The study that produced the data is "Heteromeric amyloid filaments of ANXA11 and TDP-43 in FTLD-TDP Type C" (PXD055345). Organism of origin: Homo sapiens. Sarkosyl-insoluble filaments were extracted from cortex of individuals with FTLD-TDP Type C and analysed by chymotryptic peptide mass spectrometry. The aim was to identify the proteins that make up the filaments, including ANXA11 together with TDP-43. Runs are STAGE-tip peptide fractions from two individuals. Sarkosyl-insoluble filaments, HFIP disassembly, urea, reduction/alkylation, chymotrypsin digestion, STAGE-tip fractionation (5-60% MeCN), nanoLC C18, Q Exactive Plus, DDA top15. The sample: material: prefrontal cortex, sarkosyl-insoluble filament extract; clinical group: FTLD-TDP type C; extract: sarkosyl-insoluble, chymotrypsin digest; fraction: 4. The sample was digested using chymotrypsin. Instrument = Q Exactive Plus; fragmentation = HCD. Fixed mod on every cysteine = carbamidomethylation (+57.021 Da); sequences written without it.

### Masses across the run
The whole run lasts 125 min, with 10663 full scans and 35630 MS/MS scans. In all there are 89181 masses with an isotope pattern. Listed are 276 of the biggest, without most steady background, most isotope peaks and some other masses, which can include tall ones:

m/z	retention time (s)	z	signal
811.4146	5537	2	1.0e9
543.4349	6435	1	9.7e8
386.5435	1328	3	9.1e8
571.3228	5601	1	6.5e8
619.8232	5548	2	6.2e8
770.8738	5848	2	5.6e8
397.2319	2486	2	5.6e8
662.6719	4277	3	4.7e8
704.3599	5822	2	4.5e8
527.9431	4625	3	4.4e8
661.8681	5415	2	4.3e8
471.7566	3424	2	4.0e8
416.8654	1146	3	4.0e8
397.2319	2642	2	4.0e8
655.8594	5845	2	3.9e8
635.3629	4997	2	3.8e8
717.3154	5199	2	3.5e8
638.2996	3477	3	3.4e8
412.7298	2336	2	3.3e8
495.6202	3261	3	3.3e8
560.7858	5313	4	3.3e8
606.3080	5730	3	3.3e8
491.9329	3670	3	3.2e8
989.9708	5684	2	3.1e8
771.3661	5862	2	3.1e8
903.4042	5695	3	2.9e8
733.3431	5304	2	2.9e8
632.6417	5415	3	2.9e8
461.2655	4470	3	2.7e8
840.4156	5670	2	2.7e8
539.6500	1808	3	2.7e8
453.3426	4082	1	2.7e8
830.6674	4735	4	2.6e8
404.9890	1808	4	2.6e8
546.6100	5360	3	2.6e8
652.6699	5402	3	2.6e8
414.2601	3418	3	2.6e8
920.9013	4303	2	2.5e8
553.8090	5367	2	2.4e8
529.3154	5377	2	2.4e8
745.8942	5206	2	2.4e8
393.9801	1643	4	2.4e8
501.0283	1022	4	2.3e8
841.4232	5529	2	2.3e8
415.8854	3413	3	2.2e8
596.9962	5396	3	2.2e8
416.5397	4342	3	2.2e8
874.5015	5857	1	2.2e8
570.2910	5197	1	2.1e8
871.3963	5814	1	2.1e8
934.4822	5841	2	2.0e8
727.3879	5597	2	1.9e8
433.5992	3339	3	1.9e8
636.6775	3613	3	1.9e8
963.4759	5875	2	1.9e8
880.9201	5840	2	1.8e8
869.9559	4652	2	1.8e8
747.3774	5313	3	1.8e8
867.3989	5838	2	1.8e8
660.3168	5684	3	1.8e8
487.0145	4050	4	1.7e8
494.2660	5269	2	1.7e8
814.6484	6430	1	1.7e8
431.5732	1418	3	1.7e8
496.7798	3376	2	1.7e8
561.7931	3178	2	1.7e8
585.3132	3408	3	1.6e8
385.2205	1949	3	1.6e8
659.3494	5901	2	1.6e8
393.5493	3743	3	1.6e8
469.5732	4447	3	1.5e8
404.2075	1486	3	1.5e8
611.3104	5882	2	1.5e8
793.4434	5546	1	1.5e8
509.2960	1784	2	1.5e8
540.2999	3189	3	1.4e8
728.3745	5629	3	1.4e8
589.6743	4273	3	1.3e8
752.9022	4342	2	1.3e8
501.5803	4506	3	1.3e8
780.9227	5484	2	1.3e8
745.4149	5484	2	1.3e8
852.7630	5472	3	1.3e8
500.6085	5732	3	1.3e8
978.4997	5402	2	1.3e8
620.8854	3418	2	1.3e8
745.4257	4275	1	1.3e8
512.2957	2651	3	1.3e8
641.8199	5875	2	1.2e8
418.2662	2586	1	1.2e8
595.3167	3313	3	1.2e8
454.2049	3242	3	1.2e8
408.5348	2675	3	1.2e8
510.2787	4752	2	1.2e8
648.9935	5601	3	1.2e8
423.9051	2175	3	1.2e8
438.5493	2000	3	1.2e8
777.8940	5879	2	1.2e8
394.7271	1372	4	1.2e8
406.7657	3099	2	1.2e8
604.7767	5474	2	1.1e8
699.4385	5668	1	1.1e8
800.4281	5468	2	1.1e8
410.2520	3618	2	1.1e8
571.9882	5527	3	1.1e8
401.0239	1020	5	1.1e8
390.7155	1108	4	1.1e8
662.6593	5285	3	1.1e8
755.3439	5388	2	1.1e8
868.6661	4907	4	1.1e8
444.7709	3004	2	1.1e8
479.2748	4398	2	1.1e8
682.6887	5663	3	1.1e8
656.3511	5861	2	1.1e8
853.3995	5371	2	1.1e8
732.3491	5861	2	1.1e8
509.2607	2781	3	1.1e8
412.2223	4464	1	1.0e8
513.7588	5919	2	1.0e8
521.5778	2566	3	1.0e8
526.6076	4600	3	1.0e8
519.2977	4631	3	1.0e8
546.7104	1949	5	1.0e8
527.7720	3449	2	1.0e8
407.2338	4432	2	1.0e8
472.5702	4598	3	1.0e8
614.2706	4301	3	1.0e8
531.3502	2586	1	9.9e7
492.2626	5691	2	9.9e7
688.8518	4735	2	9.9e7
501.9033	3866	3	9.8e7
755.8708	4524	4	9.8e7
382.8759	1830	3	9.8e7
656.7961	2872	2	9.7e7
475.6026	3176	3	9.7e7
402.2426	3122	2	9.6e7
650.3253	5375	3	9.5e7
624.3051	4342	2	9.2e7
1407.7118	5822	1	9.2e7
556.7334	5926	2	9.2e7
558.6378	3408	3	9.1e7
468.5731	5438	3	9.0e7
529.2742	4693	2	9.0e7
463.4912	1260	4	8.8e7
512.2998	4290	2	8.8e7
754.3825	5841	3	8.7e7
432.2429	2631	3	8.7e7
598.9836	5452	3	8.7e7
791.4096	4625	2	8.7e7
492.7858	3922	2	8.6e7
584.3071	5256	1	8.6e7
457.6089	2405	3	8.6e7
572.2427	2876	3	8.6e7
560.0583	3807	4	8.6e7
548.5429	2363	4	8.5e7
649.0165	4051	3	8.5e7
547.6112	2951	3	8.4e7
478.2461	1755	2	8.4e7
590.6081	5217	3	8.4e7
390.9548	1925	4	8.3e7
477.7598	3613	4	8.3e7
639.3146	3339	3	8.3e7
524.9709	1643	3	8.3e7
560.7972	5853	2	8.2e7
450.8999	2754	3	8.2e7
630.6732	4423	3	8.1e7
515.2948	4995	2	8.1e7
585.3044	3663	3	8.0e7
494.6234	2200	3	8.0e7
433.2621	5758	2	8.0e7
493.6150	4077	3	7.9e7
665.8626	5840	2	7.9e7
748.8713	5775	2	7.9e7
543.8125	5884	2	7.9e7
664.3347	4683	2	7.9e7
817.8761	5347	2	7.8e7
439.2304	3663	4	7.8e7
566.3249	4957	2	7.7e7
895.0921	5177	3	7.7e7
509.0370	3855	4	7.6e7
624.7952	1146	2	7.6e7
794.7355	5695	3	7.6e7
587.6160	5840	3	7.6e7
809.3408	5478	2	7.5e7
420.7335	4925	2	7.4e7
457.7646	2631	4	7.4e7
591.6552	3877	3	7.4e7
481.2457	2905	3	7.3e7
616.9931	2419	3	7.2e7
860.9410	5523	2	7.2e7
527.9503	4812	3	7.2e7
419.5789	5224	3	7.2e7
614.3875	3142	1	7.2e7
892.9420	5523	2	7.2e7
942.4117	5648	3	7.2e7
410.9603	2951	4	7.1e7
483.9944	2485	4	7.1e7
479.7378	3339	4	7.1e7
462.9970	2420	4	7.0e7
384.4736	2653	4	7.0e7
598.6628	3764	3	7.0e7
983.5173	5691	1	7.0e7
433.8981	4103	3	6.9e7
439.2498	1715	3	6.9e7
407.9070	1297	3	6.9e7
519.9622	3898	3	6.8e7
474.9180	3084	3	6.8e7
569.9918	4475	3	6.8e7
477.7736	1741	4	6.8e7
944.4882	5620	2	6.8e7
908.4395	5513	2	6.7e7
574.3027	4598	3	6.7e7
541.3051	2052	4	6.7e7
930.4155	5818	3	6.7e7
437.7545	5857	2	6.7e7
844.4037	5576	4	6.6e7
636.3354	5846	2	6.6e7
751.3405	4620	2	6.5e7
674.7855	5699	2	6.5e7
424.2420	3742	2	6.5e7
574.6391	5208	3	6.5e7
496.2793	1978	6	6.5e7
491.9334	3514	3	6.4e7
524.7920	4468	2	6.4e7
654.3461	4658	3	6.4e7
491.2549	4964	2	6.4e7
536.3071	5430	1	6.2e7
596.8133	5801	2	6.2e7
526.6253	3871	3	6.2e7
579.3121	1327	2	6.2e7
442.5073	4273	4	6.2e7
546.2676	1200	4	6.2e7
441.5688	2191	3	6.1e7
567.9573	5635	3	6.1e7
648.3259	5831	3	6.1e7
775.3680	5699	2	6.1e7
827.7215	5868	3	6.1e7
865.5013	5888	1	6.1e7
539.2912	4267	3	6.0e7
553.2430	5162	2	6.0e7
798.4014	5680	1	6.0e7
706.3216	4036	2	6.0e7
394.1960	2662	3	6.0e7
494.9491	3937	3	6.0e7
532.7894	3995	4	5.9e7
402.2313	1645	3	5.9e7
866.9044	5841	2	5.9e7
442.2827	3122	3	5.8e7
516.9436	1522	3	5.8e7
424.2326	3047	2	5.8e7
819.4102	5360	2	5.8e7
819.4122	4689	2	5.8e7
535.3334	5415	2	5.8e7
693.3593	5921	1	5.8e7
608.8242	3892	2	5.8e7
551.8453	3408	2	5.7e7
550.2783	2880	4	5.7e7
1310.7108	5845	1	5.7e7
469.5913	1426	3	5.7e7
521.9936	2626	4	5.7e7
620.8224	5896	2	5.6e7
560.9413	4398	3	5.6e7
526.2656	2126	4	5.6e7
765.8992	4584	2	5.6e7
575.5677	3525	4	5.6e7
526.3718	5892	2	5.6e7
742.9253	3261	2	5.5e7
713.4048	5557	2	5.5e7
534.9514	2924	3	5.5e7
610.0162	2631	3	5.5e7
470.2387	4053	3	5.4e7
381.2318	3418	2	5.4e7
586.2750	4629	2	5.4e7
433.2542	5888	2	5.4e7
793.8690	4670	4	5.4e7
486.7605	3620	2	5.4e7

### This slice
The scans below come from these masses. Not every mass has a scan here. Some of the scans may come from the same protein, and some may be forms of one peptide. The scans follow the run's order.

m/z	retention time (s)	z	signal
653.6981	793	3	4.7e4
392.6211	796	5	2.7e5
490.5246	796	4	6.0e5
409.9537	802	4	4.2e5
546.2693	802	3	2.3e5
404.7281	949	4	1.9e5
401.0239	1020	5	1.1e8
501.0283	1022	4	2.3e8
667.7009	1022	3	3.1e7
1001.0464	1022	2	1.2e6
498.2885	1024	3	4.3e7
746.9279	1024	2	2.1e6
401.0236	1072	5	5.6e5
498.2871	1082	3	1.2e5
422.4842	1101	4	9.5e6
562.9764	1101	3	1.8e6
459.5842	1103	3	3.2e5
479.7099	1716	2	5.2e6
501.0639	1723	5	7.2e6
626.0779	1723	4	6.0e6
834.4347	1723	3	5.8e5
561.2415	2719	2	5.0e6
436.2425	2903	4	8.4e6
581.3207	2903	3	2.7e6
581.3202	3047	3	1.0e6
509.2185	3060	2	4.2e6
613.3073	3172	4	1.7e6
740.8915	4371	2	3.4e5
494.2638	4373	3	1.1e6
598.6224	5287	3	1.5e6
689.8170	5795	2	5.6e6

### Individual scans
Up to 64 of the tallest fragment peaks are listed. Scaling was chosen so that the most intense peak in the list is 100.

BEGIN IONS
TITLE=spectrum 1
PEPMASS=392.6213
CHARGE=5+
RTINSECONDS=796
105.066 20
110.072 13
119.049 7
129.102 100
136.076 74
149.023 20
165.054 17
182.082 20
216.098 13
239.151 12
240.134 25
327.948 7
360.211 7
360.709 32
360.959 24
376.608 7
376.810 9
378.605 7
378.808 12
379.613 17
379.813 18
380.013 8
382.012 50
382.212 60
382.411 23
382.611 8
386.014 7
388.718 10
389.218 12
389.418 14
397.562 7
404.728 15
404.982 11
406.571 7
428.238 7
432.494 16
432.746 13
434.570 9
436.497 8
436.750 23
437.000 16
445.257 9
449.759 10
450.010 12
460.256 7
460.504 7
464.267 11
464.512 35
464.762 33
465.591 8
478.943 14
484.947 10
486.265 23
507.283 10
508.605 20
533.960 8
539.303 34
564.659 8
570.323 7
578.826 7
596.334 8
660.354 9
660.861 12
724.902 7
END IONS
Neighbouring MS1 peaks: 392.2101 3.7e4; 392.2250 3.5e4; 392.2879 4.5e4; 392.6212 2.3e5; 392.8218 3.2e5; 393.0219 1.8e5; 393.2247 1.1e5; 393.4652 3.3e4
Ranking:
1) SQKPAKEGPRLSKNQKY [0.90]
From: Myelin-associated oligodendrocyte basic protein (MOBP, Q13875)
Fragment ions:
| m/z | ion |
|---|---|
| 182.082 | y1 |
| 397.562 | y10+++ |
| 660.354 | y11++ |
| 539.303 | y14+++ |
| 216.098 | b2 |
| 389.218 | prec-NH3^5 |
| 136.076 | Y immonium |
| 389.418 | prec-NH3^5 isotope |
| 660.861 | y11++ isotope |

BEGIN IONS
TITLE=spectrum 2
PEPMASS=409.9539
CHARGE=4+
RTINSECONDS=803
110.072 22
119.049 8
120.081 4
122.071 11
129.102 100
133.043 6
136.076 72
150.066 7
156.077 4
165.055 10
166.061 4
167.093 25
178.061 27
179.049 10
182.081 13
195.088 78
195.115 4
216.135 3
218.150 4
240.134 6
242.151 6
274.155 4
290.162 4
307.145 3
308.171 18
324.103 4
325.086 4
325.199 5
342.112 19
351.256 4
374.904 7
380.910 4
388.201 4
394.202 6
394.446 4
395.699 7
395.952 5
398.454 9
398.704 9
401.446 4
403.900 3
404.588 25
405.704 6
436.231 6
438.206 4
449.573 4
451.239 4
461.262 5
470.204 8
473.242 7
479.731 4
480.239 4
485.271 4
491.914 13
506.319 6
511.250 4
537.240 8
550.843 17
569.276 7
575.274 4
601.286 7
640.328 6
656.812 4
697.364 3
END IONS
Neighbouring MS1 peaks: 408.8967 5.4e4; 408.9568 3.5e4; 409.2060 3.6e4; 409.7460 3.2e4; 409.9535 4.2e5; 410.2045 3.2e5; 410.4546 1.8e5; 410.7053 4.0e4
Ranking:
1) GHIQKDCTKVKCY [0.99]
From: CCHC-type zinc finger nucleic acid binding protein (CNBP, P62633)
Fragment ions:
| m/z | ion |
|---|---|
| 182.081 | y1 |
| 342.112 | y2 |
| 470.204 | y3 |
| 569.276 | y4 |
| 697.364 | y5 |
| 479.731 | y7++ |
| 537.240 | y8++ |
| 601.286 | y9++ |
| 395.699 | y12++++ |
| 195.088 | b2 |
| 308.171 | b3 |
| 436.231 | b4 |
| 324.103 | y2-H2O |
| 656.812 | y10-NH3++ |
| 290.162 | b3-H2O |
| 274.155 | b5-NH3++ |
| 167.093 | a2 |
| 405.704 | prec-NH3++++ |
| 242.151 | internal IQ |
| 388.201 | internal VKC |
| 485.271 | internal IQKD |
| 110.072 | H immonium |
| 133.043 | C(cam) immonium |
| 136.076 | Y immonium |
| 395.952 | y12++++ isotope |

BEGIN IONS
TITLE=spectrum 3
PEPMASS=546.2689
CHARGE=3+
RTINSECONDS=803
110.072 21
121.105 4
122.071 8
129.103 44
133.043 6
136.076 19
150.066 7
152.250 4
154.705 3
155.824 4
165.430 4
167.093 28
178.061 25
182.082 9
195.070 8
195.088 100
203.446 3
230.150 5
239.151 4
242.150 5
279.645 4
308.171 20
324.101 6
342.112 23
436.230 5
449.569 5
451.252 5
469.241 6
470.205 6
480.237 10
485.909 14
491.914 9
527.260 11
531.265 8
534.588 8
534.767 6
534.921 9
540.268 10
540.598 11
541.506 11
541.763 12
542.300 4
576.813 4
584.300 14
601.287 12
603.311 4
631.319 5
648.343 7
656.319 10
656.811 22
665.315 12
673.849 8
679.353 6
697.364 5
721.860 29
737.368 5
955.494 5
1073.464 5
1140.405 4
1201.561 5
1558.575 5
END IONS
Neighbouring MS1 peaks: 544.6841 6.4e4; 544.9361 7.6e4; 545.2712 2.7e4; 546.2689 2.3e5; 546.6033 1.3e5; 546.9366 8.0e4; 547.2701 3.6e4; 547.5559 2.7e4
Same neutral mass as scan 2, at another charge and at about the same time. Recurring here: that scan's b2, b3, b4, y1, y2, y3, y5 and y9++.
Ranking:
1) GHIQKDCTKVKCY [0.99]
From: CCHC-type zinc finger nucleic acid binding protein (CNBP, P62633)
Fragment ions:
| m/z | ion |
|---|---|
| 182.082 | y1 |
| 342.112 | y2 |
| 470.205 | y3 |
| 697.364 | y5 |
| 1073.464 | y8 |
| 1201.561 | y9 |
| 601.287 | y9++ |
| 665.315 | y10++ |
| 721.860 | y11++ |
| 527.260 | y12+++ |
| 195.088 | b2 |
| 308.171 | b3 |
| 436.230 | b4 |
| 679.353 | b6 |
| 534.767 | b9++ |
| 584.300 | b10++ |
| 648.343 | b11++ |
| 324.101 | y2-H2O |
| 656.319 | y10-H2O++ |
| 656.811 | y10-NH3++ |
| 167.093 | a2 |
| 540.268 | prec-H2O+++ |
| 540.598 | prec-NH3+++ |
| 230.150 | internal TK |
| 242.150 | internal IQ |
| 110.072 | H immonium |
| 133.043 | C(cam) immonium |
| 136.076 | Y immonium |

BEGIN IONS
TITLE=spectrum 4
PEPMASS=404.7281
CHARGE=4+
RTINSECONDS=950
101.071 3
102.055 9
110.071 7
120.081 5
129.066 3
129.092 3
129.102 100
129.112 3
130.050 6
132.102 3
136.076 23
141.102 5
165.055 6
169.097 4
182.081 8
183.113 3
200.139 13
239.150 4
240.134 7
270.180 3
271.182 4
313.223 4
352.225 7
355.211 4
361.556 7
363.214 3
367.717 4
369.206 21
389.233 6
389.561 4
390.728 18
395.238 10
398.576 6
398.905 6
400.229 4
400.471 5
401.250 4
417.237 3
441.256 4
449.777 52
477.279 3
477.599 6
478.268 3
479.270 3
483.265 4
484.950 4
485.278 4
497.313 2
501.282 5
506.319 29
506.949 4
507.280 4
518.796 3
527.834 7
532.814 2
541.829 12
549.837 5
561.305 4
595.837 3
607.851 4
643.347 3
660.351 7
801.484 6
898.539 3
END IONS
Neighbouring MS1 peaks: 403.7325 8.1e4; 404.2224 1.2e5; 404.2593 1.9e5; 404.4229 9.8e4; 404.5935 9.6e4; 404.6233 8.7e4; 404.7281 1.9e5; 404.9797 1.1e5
Ranking:
1) PAKEGPRLSKNQKY [0.90]
From: Myelin-associated oligodendrocyte basic protein (MOBP, Q13875)
Fragment ions:
| m/z | ion |
|---|---|
| 182.081 | y1 |
| 518.796 | y8++ |
| 595.837 | y10++ |
| 660.351 | y11++ |
| 506.949 | y13+++ |
| 169.097 | b2 |
| 483.265 | b5 |
| 532.814 | b10++ |
| 141.102 | a2 |
| 400.229 | prec-H2O++++ |
| 400.471 | prec-NH3++++ |
| 101.071 | Q immonium |
| 102.055 | E immonium |
| 129.112 | R immonium |
| 136.076 | Y immonium |
| 507.280 | y13+++ isotope |

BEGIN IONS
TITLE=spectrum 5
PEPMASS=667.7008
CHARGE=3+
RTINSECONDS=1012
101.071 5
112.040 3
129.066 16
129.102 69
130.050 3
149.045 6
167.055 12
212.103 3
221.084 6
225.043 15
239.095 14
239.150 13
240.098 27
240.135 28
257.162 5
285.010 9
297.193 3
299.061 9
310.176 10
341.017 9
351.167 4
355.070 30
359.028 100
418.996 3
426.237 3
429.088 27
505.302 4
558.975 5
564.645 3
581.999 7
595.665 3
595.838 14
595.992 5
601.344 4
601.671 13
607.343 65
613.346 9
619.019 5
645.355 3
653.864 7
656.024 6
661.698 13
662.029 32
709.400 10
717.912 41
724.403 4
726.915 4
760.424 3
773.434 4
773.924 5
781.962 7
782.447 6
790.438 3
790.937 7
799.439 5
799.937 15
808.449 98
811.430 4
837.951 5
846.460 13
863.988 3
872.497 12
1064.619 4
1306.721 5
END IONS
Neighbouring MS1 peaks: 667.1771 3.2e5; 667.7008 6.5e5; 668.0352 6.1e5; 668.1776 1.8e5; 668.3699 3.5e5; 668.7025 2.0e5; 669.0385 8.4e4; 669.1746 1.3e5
Ranking:
1) [Acetyl]-SQKPAKEGPRLSKNQKY [0.90]
From: Myelin-associated oligodendrocyte basic protein (MOBP, Q13875)
Fragment ions:
| m/z | ion |
|---|---|
| 310.176 | y2 |
| 595.838 | y10++ |
| 724.403 | y12++ |
| 808.449 | y14++ |
| 872.497 | y15++ |
| 581.999 | y15+++ |
| 130.050 | b1 |
| 811.430 | b7 |
| 846.460 | b15++ |
| 799.439 | y14-H2O++ |
| 799.937 | y14-NH3++ |
| 863.988 | y15-NH3++ |
| 240.098 | b2-H2O |
| 773.434 | b14-H2O++ |
| 773.924 | b14-NH3++ |
| 837.951 | b15-NH3++ |
| 661.698 | prec-H2O+++ |
| 662.029 | prec-NH3+++ |
| 297.193 | internal KPA |
| 426.237 | internal PAKE |
| 101.071 | Q immonium |

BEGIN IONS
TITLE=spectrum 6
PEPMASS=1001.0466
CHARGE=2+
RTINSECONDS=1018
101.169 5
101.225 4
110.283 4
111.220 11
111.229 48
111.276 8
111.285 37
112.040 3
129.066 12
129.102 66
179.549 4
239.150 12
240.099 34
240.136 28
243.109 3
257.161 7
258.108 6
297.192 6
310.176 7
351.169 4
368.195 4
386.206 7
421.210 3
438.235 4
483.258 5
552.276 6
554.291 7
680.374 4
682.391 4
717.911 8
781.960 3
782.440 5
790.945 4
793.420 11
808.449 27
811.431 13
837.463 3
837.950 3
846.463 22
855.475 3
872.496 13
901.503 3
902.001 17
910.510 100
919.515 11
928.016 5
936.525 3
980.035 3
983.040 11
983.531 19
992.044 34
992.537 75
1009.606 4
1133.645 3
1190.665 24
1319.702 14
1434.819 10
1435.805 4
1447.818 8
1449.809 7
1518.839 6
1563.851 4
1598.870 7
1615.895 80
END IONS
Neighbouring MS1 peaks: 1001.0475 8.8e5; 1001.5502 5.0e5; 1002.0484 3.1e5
Same neutral mass as scan 5, in a different charge state and at about the same time. Recurring here: that scan's b7, b15++, y2, y14++ and y15++.
Ranking:
1) [Acetyl]-SQKPAKEGPRLSKNQKY [0.99]
From: Myelin-associated oligodendrocyte basic protein (MOBP, Q13875)
Fragment ions:
| m/z | ion |
|---|---|
| 310.176 | y2 |
| 438.235 | y3 |
| 552.276 | y4 |
| 680.374 | y5 |
| 1133.645 | y9 |
| 1190.665 | y10 |
| 1319.702 | y11 |
| 1447.818 | y12 |
| 1518.839 | y13 |
| 1615.895 | y14 |
| 808.449 | y14++ |
| 872.496 | y15++ |
| 936.525 | y16++ |
| 258.108 | b2 |
| 386.206 | b3 |
| 483.258 | b4 |
| 554.291 | b5 |
| 682.391 | b6 |
| 811.431 | b7 |
| 1449.809 | b13 |
| 1563.851 | b14 |
| 782.440 | b14++ |
| 846.463 | b15++ |
| 910.510 | b16++ |
| 421.210 | y3-NH3 |
| 1598.870 | y14-NH3 |
| 928.016 | y16-NH3++ |
| 240.099 | b2-H2O |
| 368.195 | b3-H2O |
| 793.420 | b7-H2O |
| 837.463 | b15-H2O++ |
| 837.950 | b15-NH3++ |
| 901.503 | b16-H2O++ |
| 902.001 | b16-NH3++ |
| 992.044 | prec-H2O++ |
| 992.537 | prec-NH3++ |
| 243.109 | internal NQ |
| 257.161 | internal QK |
| 297.192 | internal KPA |

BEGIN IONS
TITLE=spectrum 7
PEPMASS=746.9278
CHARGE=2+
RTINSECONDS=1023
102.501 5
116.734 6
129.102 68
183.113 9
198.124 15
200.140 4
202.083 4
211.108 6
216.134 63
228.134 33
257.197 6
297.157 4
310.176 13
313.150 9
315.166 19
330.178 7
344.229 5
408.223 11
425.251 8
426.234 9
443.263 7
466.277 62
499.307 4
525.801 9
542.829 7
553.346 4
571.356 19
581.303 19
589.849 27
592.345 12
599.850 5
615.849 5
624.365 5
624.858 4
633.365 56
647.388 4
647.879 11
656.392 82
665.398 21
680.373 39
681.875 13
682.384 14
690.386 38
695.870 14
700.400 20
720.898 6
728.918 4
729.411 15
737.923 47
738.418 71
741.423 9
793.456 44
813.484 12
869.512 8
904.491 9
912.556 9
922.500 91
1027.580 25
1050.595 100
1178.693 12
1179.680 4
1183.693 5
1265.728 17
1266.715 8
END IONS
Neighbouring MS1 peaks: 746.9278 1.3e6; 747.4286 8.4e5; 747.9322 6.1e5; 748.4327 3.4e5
Ranking:
1) LNSKKEIVDRKY [0.99]
From: Myelin-associated oligodendrocyte basic protein (MOBP, Q13875)
Fragment ions:
| m/z | ion |
|---|---|
| 310.176 | y2 |
| 466.277 | y3 |
| 581.303 | y4 |
| 680.373 | y5 |
| 793.456 | y6 |
| 922.500 | y7 |
| 1050.595 | y8 |
| 525.801 | y8++ |
| 1178.693 | y9 |
| 589.849 | y9++ |
| 1265.728 | y10 |
| 633.365 | y10++ |
| 690.386 | y11++ |
| 228.134 | b2 |
| 315.166 | b3 |
| 443.263 | b4 |
| 571.356 | b5 |
| 700.400 | b6 |
| 813.484 | b7 |
| 912.556 | b8 |
| 1027.580 | b9 |
| 592.345 | b10++ |
| 656.392 | b11++ |
| 904.491 | y7-H2O |
| 624.365 | y10-H2O++ |
| 624.858 | y10-NH3++ |
| 681.875 | y11-NH3++ |
| 211.108 | b2-NH3 |
| 297.157 | b3-H2O |
| 425.251 | b4-H2O |
| 426.234 | b4-NH3 |
| 553.346 | b5-H2O |
| 682.384 | b6-H2O |
| 647.388 | b11-H2O++ |
| 647.879 | b11-NH3++ |
| 200.140 | a2 |
| 737.923 | prec-H2O++ |
| 738.418 | prec-NH3++ |
| 198.124 | internal SK-H2O |
| 202.083 | internal NS |
| 216.134 | internal SK |
| 257.197 | internal KK |
| 330.178 | internal NSK |
| 344.229 | internal SKK |

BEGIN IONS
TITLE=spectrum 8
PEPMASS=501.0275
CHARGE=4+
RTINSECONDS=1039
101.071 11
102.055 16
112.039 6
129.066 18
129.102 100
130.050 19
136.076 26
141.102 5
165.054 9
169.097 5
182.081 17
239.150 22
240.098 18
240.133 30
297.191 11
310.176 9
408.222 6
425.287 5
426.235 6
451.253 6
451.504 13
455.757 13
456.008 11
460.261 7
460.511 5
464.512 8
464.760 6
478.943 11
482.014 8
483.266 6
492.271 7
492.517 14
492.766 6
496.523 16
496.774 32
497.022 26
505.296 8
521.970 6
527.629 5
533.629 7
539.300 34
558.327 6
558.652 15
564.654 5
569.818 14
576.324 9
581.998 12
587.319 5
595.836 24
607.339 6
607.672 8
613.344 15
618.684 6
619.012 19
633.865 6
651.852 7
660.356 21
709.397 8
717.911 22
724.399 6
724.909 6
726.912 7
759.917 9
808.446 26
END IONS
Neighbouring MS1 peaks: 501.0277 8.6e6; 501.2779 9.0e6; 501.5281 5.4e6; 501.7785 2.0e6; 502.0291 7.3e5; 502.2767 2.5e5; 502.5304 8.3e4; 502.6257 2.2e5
Same neutral mass as scan 5, at another charge and at about the same time. Recurring here: that scan's b1, y2, y10++, y12++, y14++ and y15+++.
Ranking:
1) [Acetyl]-SQKPAKEGPRLSKNQKY [0.99]
From: Myelin-associated oligodendrocyte basic protein (MOBP, Q13875)
Fragment ions:
| m/z | ion |
|---|---|
| 182.081 | y1 |
| 310.176 | y2 |
| 595.836 | y10++ |
| 660.356 | y11++ |
| 724.399 | y12++ |
| 759.917 | y13++ |
| 808.446 | y14++ |
| 539.300 | y14+++ |
| 581.998 | y15+++ |
| 130.050 | b1 |
| 607.339 | b16+++ |
| 587.319 | y10-NH3++ |
| 240.098 | b2-H2O |
| 102.055 | a1 |
| 496.523 | prec-H2O++++ |
| 496.774 | prec-NH3++++ |
| 297.191 | internal KPA |
| 425.287 | internal KPAK |
| 426.235 | internal PAKE |
| 101.071 | Q immonium |
| 136.076 | Y immonium |
| 497.022 | prec-NH3++++ isotope |
| 607.672 | b16+++ isotope |

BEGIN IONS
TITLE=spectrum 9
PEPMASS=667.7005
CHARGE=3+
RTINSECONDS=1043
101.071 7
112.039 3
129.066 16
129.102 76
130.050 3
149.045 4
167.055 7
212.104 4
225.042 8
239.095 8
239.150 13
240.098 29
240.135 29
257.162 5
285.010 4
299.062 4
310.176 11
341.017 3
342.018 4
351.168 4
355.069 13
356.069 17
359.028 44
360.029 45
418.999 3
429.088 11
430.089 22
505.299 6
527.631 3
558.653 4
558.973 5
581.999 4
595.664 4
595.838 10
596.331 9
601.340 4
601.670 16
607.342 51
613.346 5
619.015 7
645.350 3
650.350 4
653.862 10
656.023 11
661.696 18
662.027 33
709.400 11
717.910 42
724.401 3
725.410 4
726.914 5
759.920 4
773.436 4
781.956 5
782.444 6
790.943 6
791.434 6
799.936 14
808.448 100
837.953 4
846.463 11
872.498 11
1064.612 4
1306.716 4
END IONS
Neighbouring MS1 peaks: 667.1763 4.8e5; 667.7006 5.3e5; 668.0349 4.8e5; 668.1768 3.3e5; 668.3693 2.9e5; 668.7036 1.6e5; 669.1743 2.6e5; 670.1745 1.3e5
Same precursor as scan 5. Shared peaks include scan 5's b1, b15++, y2, y10++, y12++, y14++, y15++ and y15+++.
Ranking:
1) [Acetyl]-SQKPAKEGPRLSKNQKY [0.99]
From: Myelin-associated oligodendrocyte basic protein (MOBP, Q13875)
Fragment ions:
| m/z | ion |
|---|---|
| 310.176 | y2 |
| 595.838 | y10++ |
| 724.401 | y12++ |
| 759.920 | y13++ |
| 808.448 | y14++ |
| 872.498 | y15++ |
| 581.999 | y15+++ |
| 130.050 | b1 |
| 725.410 | b13++ |
| 782.444 | b14++ |
| 846.463 | b15++ |
| 799.936 | y14-NH3++ |
| 240.098 | b2-H2O |
| 773.436 | b14-H2O++ |
| 837.953 | b15-NH3++ |
| 661.696 | prec-H2O+++ |
| 662.027 | prec-NH3+++ |
| 101.071 | Q immonium |

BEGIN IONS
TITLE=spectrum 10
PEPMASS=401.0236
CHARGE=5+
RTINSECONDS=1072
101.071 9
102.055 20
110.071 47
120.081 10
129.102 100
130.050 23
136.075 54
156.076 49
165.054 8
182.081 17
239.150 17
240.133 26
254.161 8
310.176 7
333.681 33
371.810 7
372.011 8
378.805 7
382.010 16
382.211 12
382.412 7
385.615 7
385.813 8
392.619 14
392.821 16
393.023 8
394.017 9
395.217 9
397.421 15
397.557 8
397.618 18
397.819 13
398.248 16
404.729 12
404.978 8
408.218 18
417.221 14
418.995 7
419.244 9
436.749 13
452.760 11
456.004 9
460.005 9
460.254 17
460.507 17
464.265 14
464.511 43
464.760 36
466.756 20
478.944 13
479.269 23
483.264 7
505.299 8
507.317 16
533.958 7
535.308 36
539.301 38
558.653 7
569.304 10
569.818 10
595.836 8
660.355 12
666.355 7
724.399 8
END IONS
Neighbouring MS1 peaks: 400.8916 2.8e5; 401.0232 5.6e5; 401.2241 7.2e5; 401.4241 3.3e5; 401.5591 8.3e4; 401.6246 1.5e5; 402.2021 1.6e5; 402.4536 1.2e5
Same neutral mass as scan 8, at another charge. The peaks in common include scan 8's b1, y1, y2, y10++, y11++, y12++ and y14+++.
Ranking:
1) [Acetyl]-SQKPAKEGPRLSKNQKY [0.99]
From: Myelin-associated oligodendrocyte basic protein (MOBP, Q13875)
Fragment ions:
| m/z | ion |
|---|---|
| 182.081 | y1 |
| 310.176 | y2 |
| 595.836 | y10++ |
| 397.557 | y10+++ |
| 660.355 | y11++ |
| 724.399 | y12++ |
| 539.301 | y14+++ |
| 130.050 | b1 |
| 102.055 | a1 |
| 397.421 | prec-H2O^5 |
| 397.618 | prec-NH3^5 |
| 101.071 | Q immonium |
| 136.075 | Y immonium |
| 397.819 | prec-NH3^5 isotope |

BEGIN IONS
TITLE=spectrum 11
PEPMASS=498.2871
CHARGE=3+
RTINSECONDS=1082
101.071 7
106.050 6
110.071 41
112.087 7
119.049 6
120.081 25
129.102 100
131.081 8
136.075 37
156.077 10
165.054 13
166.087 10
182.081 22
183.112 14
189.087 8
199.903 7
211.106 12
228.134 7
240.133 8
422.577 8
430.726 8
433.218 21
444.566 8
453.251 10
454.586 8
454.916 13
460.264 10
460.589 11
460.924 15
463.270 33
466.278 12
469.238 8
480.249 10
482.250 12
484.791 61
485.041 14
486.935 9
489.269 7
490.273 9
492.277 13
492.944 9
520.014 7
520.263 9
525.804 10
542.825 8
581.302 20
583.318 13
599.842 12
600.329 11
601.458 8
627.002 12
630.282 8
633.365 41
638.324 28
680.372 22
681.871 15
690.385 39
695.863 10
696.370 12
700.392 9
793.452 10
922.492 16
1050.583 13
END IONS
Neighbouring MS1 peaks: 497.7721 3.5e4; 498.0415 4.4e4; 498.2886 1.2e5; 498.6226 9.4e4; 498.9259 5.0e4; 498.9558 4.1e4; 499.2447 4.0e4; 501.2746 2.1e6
Same neutral mass as scan 7, in a different charge state. Recurring here: that scan's y4, y5, y6, y7, y8, y8++, y10++ and y11++.
Ranking:
1) LNSKKEIVDRKY [0.99]
From: Myelin-associated oligodendrocyte basic protein (MOBP, Q13875)
Fragment ions:
| m/z | ion |
|---|---|
| 182.081 | y1 |
| 466.278 | y3 |
| 581.302 | y4 |
| 680.372 | y5 |
| 793.452 | y6 |
| 922.492 | y7 |
| 1050.583 | y8 |
| 525.804 | y8++ |
| 633.365 | y10++ |
| 422.577 | y10+++ |
| 690.385 | y11++ |
| 460.589 | y11+++ |
| 228.134 | b2 |
| 700.392 | b6 |
| 681.871 | y11-NH3++ |
| 211.106 | b2-NH3 |
| 492.277 | prec-H2O+++ |
| 112.087 | R-NH3 immonium |
| 136.075 | Y immonium |
| 460.924 | y11+++ isotope |

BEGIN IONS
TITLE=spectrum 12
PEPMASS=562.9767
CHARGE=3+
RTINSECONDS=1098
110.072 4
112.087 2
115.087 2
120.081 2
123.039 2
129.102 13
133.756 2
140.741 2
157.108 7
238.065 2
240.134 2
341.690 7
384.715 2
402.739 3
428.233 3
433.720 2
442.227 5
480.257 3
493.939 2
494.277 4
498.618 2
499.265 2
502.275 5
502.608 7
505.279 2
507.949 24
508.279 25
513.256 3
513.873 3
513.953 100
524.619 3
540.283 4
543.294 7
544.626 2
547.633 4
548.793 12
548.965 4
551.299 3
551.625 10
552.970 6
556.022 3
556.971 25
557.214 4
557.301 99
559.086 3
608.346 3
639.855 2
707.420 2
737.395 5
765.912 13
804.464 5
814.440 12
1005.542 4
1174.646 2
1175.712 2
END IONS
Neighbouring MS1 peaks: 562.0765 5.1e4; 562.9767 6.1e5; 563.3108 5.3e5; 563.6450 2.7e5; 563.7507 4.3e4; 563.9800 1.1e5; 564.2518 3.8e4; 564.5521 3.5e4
Ranking:
1) RGPGASRGGSPVKASRF [0.99]
From: Myelin-associated oligodendrocyte basic protein (MOBP, Q13875)
Fragment ions:
| m/z | ion |
|---|---|
| 480.257 | y4 |
| 608.346 | y5 |
| 707.420 | y6 |
| 804.464 | y7 |
| 402.739 | y7++ |
| 1005.542 | y10 |
| 737.395 | y15++ |
| 765.912 | y16++ |
| 341.690 | b7++ |
| 442.227 | b10++ |
| 540.283 | b12++ |
| 639.855 | b14++ |
| 494.277 | y10-H2O++ |
| 433.720 | b10-NH3++ |
| 556.971 | prec-H2O+++ |
| 557.301 | prec-NH3+++ |
| 112.087 | R-NH3 immonium |
| 120.081 | F immonium |

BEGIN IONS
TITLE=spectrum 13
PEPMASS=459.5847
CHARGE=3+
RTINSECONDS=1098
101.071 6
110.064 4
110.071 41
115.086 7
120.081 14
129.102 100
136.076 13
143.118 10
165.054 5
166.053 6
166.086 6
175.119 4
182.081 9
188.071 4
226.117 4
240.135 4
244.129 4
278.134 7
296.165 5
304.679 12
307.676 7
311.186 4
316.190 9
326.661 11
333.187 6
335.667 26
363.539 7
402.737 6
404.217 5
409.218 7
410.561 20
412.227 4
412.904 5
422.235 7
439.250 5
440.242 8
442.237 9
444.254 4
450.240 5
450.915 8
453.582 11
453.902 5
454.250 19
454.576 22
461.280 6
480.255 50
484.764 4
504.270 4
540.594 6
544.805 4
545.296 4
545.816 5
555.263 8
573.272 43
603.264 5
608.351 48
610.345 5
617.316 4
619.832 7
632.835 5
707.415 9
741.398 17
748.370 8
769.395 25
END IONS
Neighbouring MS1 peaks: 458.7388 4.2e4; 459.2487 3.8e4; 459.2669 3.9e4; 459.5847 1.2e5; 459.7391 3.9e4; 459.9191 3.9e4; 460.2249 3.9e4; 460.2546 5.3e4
Compared with scan 12, the neutral mass is about 310.18 Da lighter. Recurring here: scan 12's y4, y5, y6 and y7++. Shifted by that mass, divided by the ion's charge: scan 12's b14++ to 484.764 (b11++ here).
Ranking:
1) GASRGGSPVKASRF [0.90]
From: Myelin-associated oligodendrocyte basic protein (MOBP, Q13875)
Fragment ions:
| m/z | ion |
|---|---|
| 166.086 | y1 |
| 409.218 | y3 |
| 480.255 | y4 |
| 608.351 | y5 |
| 304.679 | y5++ |
| 707.415 | y6 |
| 402.737 | y7++ |
| 573.272 | b7 |
| 335.667 | b8++ |
| 769.395 | b9 |
| 484.764 | b11++ |
| 296.165 | y5-NH3++ |
| 555.263 | b7-H2O |
| 278.134 | b7-H2O++ |
| 326.661 | b8-H2O++ |
| 440.242 | b10-H2O++ |
| 101.071 | a2 |
| 741.398 | a9 |
| 453.582 | prec-H2O+++ |
| 120.081 | F immonium |

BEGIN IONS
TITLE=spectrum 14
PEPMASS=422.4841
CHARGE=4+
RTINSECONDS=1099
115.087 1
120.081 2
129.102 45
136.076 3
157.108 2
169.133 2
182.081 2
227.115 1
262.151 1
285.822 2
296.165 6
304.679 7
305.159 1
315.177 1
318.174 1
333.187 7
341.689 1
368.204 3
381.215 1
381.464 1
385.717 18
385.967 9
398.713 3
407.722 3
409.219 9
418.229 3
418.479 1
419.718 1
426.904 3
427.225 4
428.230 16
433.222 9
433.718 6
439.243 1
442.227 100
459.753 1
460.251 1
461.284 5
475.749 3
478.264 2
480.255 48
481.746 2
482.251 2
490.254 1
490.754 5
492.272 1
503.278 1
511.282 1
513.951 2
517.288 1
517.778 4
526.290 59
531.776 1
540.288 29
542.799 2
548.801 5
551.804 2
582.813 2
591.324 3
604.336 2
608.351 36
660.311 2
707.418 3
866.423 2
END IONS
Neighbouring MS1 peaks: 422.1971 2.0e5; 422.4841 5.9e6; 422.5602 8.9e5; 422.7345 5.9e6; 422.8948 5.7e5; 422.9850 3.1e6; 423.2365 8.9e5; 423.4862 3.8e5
Same neutral mass as scan 12, in a different charge state and at about the same time. Shared peaks include scan 12's b7++, b10++, b12++, y4, y5 and y6.
Ranking:
1) RGPGASRGGSPVKASRF [0.99]
From: Myelin-associated oligodendrocyte basic protein (MOBP, Q13875)
Fragment ions:
| m/z | ion |
|---|---|
| 409.219 | y3 |
| 480.255 | y4 |
| 608.351 | y5 |
| 304.679 | y5++ |
| 707.418 | y6 |
| 503.278 | y10++ |
| 368.204 | b4 |
| 439.243 | b5 |
| 341.689 | b7++ |
| 398.713 | b9++ |
| 442.227 | b10++ |
| 490.754 | b11++ |
| 540.288 | b12++ |
| 604.336 | b13++ |
| 426.904 | b14+++ |
| 305.159 | y2-NH3 |
| 591.324 | y5-NH3 |
| 296.165 | y5-NH3++ |
| 866.423 | b10-NH3 |
| 433.222 | b10-H2O++ |
| 433.718 | b10-NH3++ |
| 481.746 | b11-H2O++ |
| 531.776 | b12-NH3++ |
| 418.229 | prec-NH3++++ |
| 315.177 | internal ASR |
| 120.081 | F immonium |
| 418.479 | prec-NH3++++ isotope |

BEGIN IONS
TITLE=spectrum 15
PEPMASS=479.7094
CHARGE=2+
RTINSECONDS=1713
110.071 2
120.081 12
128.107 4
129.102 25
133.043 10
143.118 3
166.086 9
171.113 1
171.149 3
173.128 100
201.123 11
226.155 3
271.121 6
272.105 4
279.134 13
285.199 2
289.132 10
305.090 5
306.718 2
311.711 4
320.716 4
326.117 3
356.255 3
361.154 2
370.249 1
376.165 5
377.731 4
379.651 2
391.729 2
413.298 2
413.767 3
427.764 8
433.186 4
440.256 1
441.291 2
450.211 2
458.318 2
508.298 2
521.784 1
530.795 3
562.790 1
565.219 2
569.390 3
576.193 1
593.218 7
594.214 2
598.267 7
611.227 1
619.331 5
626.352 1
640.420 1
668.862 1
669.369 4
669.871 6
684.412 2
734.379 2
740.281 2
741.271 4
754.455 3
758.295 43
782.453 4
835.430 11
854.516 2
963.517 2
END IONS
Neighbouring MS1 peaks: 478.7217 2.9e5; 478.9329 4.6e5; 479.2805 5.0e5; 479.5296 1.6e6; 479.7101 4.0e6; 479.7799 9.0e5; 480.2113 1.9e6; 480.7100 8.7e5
Ranking:
1) SICKSGCF [0.95]
From: Myelin-associated oligodendrocyte basic protein (MOBP, Q13875)
Fragment ions:
| m/z | ion |
|---|---|
| 166.086 | y1 |
| 326.117 | y2 |
| 598.267 | y5 |
| 758.295 | y6 |
| 379.651 | y6++ |
| 201.123 | b2 |
| 361.154 | b3 |
| 740.281 | y6-H2O |
| 741.271 | y6-NH3 |
| 173.128 | a2 |
| 289.132 | internal CK |
| 305.090 | internal SGC |
| 376.165 | internal CKS |
| 433.186 | internal CKSG |
| 120.081 | F immonium |
| 133.043 | C(cam) immonium |

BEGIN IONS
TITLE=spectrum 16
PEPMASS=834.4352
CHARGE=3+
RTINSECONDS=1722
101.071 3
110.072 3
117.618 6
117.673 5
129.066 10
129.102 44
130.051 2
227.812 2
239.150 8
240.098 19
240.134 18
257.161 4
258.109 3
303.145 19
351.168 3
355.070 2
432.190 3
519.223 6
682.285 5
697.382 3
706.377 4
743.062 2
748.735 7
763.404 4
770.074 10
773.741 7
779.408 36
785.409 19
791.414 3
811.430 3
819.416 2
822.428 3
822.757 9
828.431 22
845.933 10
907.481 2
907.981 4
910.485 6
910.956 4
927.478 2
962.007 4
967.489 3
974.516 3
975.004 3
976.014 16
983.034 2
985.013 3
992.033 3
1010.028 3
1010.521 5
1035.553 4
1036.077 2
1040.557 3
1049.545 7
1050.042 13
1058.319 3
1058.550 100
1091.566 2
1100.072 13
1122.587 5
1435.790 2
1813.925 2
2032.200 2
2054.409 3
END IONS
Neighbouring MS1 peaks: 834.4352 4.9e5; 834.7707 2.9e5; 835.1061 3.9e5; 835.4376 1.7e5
Compared with scan 10, the neutral mass is about 500.20 Da heavier. Recurring here: scan 10's b1. Moved by the same mass, divided by the ion's charge: scan 10's y1 to 682.285 (y5 here), y10++ to 845.933 (y14++ here), y12++ to 974.516 (y16++ here).
Ranking:
1) [Acetyl]-SQKPAKEGPRLSKNQKYSEHF [0.99]
From: Myelin-associated oligodendrocyte basic protein (MOBP, Q13875)
Fragment ions:
| m/z | ion |
|---|---|
| 303.145 | y2 |
| 432.190 | y3 |
| 519.223 | y4 |
| 682.285 | y5 |
| 845.933 | y14++ |
| 974.516 | y16++ |
| 1010.028 | y17++ |
| 1058.550 | y18++ |
| 1122.587 | y19++ |
| 748.735 | y19+++ |
| 130.051 | b1 |
| 258.109 | b2 |
| 811.430 | b7 |
| 992.033 | b17++ |
| 1035.553 | b18++ |
| 1100.072 | b19++ |
| 1049.545 | y18-H2O++ |
| 1050.042 | y18-NH3++ |
| 240.098 | b2-H2O |
| 983.034 | b17-H2O++ |
| 1091.566 | b19-NH3++ |
| 828.431 | prec-H2O+++ |
| 257.161 | internal QK |
| 101.071 | Q immonium |
| 110.072 | H immonium |
| 1010.521 | y17++ isotope |

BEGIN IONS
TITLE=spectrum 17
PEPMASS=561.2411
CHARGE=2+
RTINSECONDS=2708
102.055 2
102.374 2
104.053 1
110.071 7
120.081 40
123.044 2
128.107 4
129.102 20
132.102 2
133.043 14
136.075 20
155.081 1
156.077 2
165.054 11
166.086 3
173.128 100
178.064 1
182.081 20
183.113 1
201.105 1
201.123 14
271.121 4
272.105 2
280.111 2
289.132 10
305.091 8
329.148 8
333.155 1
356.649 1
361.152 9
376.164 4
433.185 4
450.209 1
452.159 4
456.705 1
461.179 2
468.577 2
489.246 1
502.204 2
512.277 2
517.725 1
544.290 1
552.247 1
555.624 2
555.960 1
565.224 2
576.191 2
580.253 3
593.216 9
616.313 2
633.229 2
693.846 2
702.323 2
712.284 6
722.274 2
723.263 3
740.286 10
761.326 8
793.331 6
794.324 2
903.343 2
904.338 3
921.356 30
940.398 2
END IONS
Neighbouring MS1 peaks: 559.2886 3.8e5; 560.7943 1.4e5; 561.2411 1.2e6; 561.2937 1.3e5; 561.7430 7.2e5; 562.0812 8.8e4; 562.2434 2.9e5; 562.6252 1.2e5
Relative to scan 15, the neutral mass is about 163.06 Da heavier. The peaks in common include scan 15's b2 and b3. Moved by the same mass, divided by the ion's charge: that scan's y1 to 329.148 (y2 here), y5 to 761.326 (y6 here), y6 to 921.356 (y7 here), y6++ to 461.179 (y7++ here).
Ranking:
1) SICKSGCFY [0.99]
From: Myelin-associated oligodendrocyte basic protein (MOBP, Q13875)
Fragment ions:
| m/z | ion |
|---|---|
| 182.081 | y1 |
| 329.148 | y2 |
| 633.229 | y5 |
| 761.326 | y6 |
| 921.356 | y7 |
| 461.179 | y7++ |
| 517.725 | y8++ |
| 201.123 | b2 |
| 361.152 | b3 |
| 489.246 | b4 |
| 793.331 | b7 |
| 940.398 | b8 |
| 903.343 | y7-H2O |
| 904.338 | y7-NH3 |
| 183.113 | b2-H2O |
| 173.128 | a2 |
| 333.155 | a3 |
| 289.132 | internal CK |
| 305.091 | internal SGC |
| 376.164 | internal CKS |
| 433.185 | internal CKSG |
| 452.159 | internal SGCF |
| 120.081 | F immonium |
| 133.043 | C(cam) immonium |
| 136.075 | Y immonium |

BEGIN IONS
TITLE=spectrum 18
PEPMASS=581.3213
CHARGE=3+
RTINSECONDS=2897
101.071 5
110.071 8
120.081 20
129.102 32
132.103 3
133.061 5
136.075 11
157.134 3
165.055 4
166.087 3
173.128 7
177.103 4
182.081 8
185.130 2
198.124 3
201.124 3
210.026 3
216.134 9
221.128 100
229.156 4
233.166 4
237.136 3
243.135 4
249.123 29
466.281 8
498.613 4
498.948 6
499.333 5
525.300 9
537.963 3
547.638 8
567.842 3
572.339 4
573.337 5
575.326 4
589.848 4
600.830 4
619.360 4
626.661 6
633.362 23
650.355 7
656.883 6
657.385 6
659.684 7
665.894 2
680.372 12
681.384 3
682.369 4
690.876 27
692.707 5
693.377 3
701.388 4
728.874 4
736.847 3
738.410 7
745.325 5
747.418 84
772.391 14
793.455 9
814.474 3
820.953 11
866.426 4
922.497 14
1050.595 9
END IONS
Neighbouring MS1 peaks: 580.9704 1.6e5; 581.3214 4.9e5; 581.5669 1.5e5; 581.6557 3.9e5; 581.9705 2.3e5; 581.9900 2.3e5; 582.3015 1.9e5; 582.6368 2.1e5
Compared with scan 7, the neutral mass is about 249.10 Da heavier. Shared peaks include scan 7's y3, y5, y6, y7, y8, y9++ and y10++.
Ranking:
1) TFLN[Deamidated]SKKEIVDRKY [0.99]
From: Myelin-associated oligodendrocyte basic protein (MOBP, Q13875)
Fragment ions:
| m/z | ion |
|---|---|
| 182.081 | y1 |
| 466.281 | y3 |
| 680.372 | y5 |
| 793.455 | y6 |
| 922.497 | y7 |
| 1050.595 | y8 |
| 589.848 | y9++ |
| 633.362 | y10++ |
| 690.876 | y11++ |
| 747.418 | y12++ |
| 498.613 | y12+++ |
| 820.953 | y13++ |
| 547.638 | y13+++ |
| 249.123 | b2 |
| 682.369 | y11-NH3++ |
| 738.410 | y12-H2O++ |
| 221.128 | a2 |
| 198.124 | internal SK-H2O |
| 216.134 | internal SK |
| 243.135 | internal EI |
| 120.081 | F immonium |
| 136.075 | Y immonium |
| 498.948 | y12+++ isotope |

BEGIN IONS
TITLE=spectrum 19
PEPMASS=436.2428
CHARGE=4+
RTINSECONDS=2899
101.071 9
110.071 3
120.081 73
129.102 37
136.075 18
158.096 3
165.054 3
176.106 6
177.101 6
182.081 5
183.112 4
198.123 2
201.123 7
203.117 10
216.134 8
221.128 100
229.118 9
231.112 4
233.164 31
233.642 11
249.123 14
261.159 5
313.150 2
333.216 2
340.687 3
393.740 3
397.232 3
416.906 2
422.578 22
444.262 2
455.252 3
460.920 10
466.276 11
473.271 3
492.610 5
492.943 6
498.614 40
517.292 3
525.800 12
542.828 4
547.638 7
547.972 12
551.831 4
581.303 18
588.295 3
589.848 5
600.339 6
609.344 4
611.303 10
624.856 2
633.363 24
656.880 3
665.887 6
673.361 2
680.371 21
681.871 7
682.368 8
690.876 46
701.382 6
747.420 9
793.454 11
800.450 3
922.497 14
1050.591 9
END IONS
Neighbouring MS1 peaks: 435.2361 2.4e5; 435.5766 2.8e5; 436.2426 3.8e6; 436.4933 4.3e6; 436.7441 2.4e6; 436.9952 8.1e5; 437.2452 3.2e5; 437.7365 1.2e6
Same neutral mass as scan 18, at another charge and at about the same time. The peaks in common include that scan's y7, y8, y9++, y10++, y11++, y12++, y12+++ and y13+++.
Ranking:
1) TFLN[Deamidated]SKKEIVDRKY [0.99]
From: Myelin-associated oligodendrocyte basic protein (MOBP, Q13875)
Fragment ions:
| m/z | ion |
|---|---|
| 182.081 | y1 |
| 466.276 | y3 |
| 233.642 | y3++ |
| 581.303 | y4 |
| 680.371 | y5 |
| 340.687 | y5++ |
| 793.454 | y6 |
| 397.232 | y6++ |
| 922.497 | y7 |
| 1050.591 | y8 |
| 525.800 | y8++ |
| 589.848 | y9++ |
| 633.363 | y10++ |
| 422.578 | y10+++ |
| 690.876 | y11++ |
| 460.920 | y11+++ |
| 747.420 | y12++ |
| 498.614 | y12+++ |
| 547.638 | y13+++ |
| 249.123 | b2 |
| 681.871 | y11-H2O++ |
| 682.368 | y11-NH3++ |
| 231.112 | b2-H2O |
| 221.128 | a2 |
| 198.123 | internal SK-H2O |
| 201.123 | internal LN[Deamidated]-CO |
| 216.134 | internal SK |
| 229.118 | internal LN[Deamidated] |
| 233.164 | internal FL-CO |
| 261.159 | internal FL |
| 473.271 | internal SKKE |
| 120.081 | F immonium |
| 136.075 | Y immonium |
| 547.972 | y13+++ isotope |

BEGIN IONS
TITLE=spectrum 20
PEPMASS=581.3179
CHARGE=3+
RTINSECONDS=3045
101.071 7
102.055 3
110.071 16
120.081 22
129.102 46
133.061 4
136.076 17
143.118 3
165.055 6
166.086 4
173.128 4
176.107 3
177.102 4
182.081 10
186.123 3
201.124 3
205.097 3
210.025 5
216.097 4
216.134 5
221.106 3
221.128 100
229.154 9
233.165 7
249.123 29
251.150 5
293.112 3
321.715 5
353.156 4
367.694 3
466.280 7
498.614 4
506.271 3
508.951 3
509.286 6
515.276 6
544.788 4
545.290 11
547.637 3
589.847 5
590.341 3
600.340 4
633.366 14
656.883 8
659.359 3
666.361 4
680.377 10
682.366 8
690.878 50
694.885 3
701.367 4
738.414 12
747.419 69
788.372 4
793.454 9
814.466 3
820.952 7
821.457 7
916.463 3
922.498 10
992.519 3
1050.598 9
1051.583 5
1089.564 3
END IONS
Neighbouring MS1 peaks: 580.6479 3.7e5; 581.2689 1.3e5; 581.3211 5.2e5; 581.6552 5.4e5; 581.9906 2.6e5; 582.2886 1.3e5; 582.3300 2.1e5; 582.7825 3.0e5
The same precursor as scan 18, but 2 min later. The peaks in common include scan 18's y8, y9++, y10++, y11++, y12++, y12+++, y13++ and y13+++.
Ranking:
1) TFLN[Deamidated]SKKEIVDRKY [0.99]
From: Myelin-associated oligodendrocyte basic protein (MOBP, Q13875)
Fragment ions:
| m/z | ion |
|---|---|
| 182.081 | y1 |
| 466.280 | y3 |
| 680.377 | y5 |
| 793.454 | y6 |
| 922.498 | y7 |
| 1050.598 | y8 |
| 589.847 | y9++ |
| 633.366 | y10++ |
| 690.878 | y11++ |
| 747.419 | y12++ |
| 498.614 | y12+++ |
| 820.952 | y13++ |
| 547.637 | y13+++ |
| 249.123 | b2 |
| 682.366 | y11-NH3++ |
| 738.414 | y12-H2O++ |
| 221.128 | a2 |
| 216.134 | internal SK |
| 102.055 | E immonium |
| 120.081 | F immonium |
| 136.076 | Y immonium |
| 821.457 | y13++ isotope |

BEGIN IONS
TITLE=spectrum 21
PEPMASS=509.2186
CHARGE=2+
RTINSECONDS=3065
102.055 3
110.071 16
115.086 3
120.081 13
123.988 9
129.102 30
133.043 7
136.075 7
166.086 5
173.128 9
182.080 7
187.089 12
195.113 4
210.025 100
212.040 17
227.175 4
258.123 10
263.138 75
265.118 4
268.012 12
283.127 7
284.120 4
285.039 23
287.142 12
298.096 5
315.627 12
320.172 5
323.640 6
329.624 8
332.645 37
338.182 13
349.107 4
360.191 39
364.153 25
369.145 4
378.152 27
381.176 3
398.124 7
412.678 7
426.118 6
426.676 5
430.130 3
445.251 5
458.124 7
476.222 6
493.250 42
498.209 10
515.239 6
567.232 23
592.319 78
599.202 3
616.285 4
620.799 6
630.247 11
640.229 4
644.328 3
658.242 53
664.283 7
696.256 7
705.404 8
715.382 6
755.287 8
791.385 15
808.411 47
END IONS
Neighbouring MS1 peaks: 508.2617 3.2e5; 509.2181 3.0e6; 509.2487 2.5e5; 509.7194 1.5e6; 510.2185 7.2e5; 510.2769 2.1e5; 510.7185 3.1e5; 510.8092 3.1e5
Ranking:
1) SIHCCPPF [0.99]
From: Myelin-associated oligodendrocyte basic protein (MOBP, Q13875)
Fragment ions:
| m/z | ion |
|---|---|
| 166.086 | y1 |
| 263.138 | y2 |
| 360.191 | y3 |
| 338.182 | b3 |
| 498.209 | b4 |
| 658.242 | b5 |
| 329.624 | b5++ |
| 755.287 | b6 |
| 378.152 | b6++ |
| 426.676 | b7++ |
| 320.172 | b3-H2O |
| 640.229 | b5-H2O |
| 369.145 | b6-H2O++ |
| 173.128 | a2 |
| 630.247 | a5 |
| 458.124 | internal HCC |
| 110.071 | H immonium |
| 120.081 | F immonium |
| 133.043 | C(cam) immonium |

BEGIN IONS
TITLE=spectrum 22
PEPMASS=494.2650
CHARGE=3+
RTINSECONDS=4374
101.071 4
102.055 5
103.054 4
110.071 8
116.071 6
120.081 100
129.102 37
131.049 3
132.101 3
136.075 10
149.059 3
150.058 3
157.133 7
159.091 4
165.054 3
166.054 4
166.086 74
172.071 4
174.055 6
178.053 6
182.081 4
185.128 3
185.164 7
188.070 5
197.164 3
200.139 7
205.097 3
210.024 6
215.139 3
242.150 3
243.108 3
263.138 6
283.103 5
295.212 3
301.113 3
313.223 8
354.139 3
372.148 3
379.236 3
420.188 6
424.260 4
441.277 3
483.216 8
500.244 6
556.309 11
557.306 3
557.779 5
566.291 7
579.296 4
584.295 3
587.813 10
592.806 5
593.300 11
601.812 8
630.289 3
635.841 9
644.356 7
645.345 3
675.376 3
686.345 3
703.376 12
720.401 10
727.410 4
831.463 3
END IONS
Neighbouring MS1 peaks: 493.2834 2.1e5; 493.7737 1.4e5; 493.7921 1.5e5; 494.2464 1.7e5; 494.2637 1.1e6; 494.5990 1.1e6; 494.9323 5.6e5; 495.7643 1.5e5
Ranking:
1) KALQDFKEGNAIF [0.99]
From: Sulfide:quinone oxidoreductase, mitochondrial (SQOR, Q9Y6N5)
Fragment ions:
| m/z | ion |
|---|---|
| 166.086 | y1 |
| 200.139 | b2 |
| 313.223 | b3 |
| 441.277 | b4 |
| 556.309 | b5 |
| 703.376 | b6 |
| 831.463 | b7 |
| 566.291 | b10++ |
| 601.812 | b11++ |
| 295.212 | b3-H2O |
| 424.260 | b4-NH3 |
| 686.345 | b6-NH3 |
| 557.779 | b10-NH3++ |
| 592.806 | b11-H2O++ |
| 593.300 | b11-NH3++ |
| 675.376 | a6 |
| 157.133 | internal AL-CO |
| 172.071 | internal GN |
| 185.128 | internal AL |
| 242.150 | internal LQ |
| 243.108 | internal GNA |
| 283.103 | internal EGN-H2O |
| 301.113 | internal EGN |
| 372.148 | internal EGNA |
| 101.071 | Q immonium |
| 102.055 | E immonium |
| 120.081 | F immonium |

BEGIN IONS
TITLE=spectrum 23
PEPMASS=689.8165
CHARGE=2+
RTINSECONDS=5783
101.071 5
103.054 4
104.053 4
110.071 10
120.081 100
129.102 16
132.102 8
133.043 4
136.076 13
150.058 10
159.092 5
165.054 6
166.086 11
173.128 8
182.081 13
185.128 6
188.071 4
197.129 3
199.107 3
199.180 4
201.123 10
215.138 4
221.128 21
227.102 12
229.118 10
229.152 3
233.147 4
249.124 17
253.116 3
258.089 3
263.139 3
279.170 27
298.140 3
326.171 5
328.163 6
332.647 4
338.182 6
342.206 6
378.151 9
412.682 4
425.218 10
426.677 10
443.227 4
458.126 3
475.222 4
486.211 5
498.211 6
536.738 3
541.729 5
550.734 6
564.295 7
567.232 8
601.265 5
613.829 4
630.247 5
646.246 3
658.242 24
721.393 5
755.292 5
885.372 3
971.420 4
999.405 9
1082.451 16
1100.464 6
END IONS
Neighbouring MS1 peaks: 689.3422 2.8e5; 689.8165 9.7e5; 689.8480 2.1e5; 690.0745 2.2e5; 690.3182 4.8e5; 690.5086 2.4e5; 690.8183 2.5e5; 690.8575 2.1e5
Relative to scan 21, the neutral mass is about 361.20 Da heavier. Recurring here: scan 21's b3, b4, b5, b6, b6++ and b7++. Shifted by that mass: scan 21's y3 to 721.393 (y6 here).
Ranking:
1) SIHCCPPFTFL [0.99]
From: Myelin-associated oligodendrocyte basic protein (MOBP, Q13875)
Fragment ions:
| m/z | ion |
|---|---|
| 132.102 | y1 |
| 279.170 | y2 |
| 721.393 | y6 |
| 201.123 | b2 |
| 338.182 | b3 |
| 498.211 | b4 |
| 658.242 | b5 |
| 755.292 | b6 |
| 378.151 | b6++ |
| 426.677 | b7++ |
| 1100.464 | b9 |
| 550.734 | b9++ |
| 1082.451 | b9-H2O |
| 541.729 | b9-H2O++ |
| 173.128 | a2 |
| 630.247 | a5 |
| 221.128 | internal FT-CO |
| 249.124 | internal FT |
| 258.089 | internal CP |
| 443.227 | internal PPFT |
| 458.126 | internal HCC |
| 110.071 | H immonium |
| 120.081 | F immonium |
| 133.043 | C(cam) immonium |

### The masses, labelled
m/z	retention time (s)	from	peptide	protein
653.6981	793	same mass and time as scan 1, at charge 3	SQKPAKEGPRLSKNQKY	MOBP
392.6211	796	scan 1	SQKPAKEGPRLSKNQKY	MOBP
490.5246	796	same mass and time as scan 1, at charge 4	SQKPAKEGPRLSKNQKY	MOBP
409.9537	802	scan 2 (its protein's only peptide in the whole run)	GHIQKDCTKVKCY	CNBP (rests on one peptide)
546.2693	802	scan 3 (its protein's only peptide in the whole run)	GHIQKDCTKVKCY	CNBP (rests on one peptide)
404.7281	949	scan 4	PAKEGPRLSKNQKY	MOBP
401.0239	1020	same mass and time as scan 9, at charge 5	[Acetyl]-SQKPAKEGPRLSKNQKY	MOBP
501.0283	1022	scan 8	[Acetyl]-SQKPAKEGPRLSKNQKY	MOBP
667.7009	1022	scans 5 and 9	[Acetyl]-SQKPAKEGPRLSKNQKY	MOBP
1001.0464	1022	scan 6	[Acetyl]-SQKPAKEGPRLSKNQKY	MOBP
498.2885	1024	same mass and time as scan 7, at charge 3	LNSKKEIVDRKY	MOBP
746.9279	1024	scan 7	LNSKKEIVDRKY	MOBP
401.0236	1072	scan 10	[Acetyl]-SQKPAKEGPRLSKNQKY	MOBP
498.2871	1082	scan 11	LNSKKEIVDRKY	MOBP
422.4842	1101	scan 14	RGPGASRGGSPVKASRF	MOBP
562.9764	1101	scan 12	RGPGASRGGSPVKASRF	MOBP
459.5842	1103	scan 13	GASRGGSPVKASRF	MOBP
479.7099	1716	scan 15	SICKSGCF	MOBP
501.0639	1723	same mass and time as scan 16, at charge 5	[Acetyl]-SQKPAKEGPRLSKNQKYSEHF	MOBP
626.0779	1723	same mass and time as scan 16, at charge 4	[Acetyl]-SQKPAKEGPRLSKNQKYSEHF	MOBP
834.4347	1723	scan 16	[Acetyl]-SQKPAKEGPRLSKNQKYSEHF	MOBP
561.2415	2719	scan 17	SICKSGCFY	MOBP
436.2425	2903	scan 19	TFLN[Deamidated]SKKEIVDRKY	MOBP
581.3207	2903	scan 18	TFLN[Deamidated]SKKEIVDRKY	MOBP
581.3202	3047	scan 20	TFLN[Deamidated]SKKEIVDRKY	MOBP
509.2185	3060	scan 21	SIHCCPPF	MOBP
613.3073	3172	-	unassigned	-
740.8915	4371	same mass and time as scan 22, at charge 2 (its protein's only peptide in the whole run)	KALQDFKEGNAIF	SQOR (rests on one peptide)
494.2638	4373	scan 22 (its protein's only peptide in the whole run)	KALQDFKEGNAIF	SQOR (rests on one peptide)
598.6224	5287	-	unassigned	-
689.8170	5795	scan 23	SIHCCPPFTFL	MOBP

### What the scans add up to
- Scans 1, 4, 5, 6, 7, 8, 9, 10, 11, 12, 13, 14, 15, 16, 17, 18, 19, 20, 21 and 23: 11 peptides of Myelin-associated oligodendrocyte basic protein (MOBP, Q13875). These scans cover residues 2-53 and 166-182 of its 183 residues.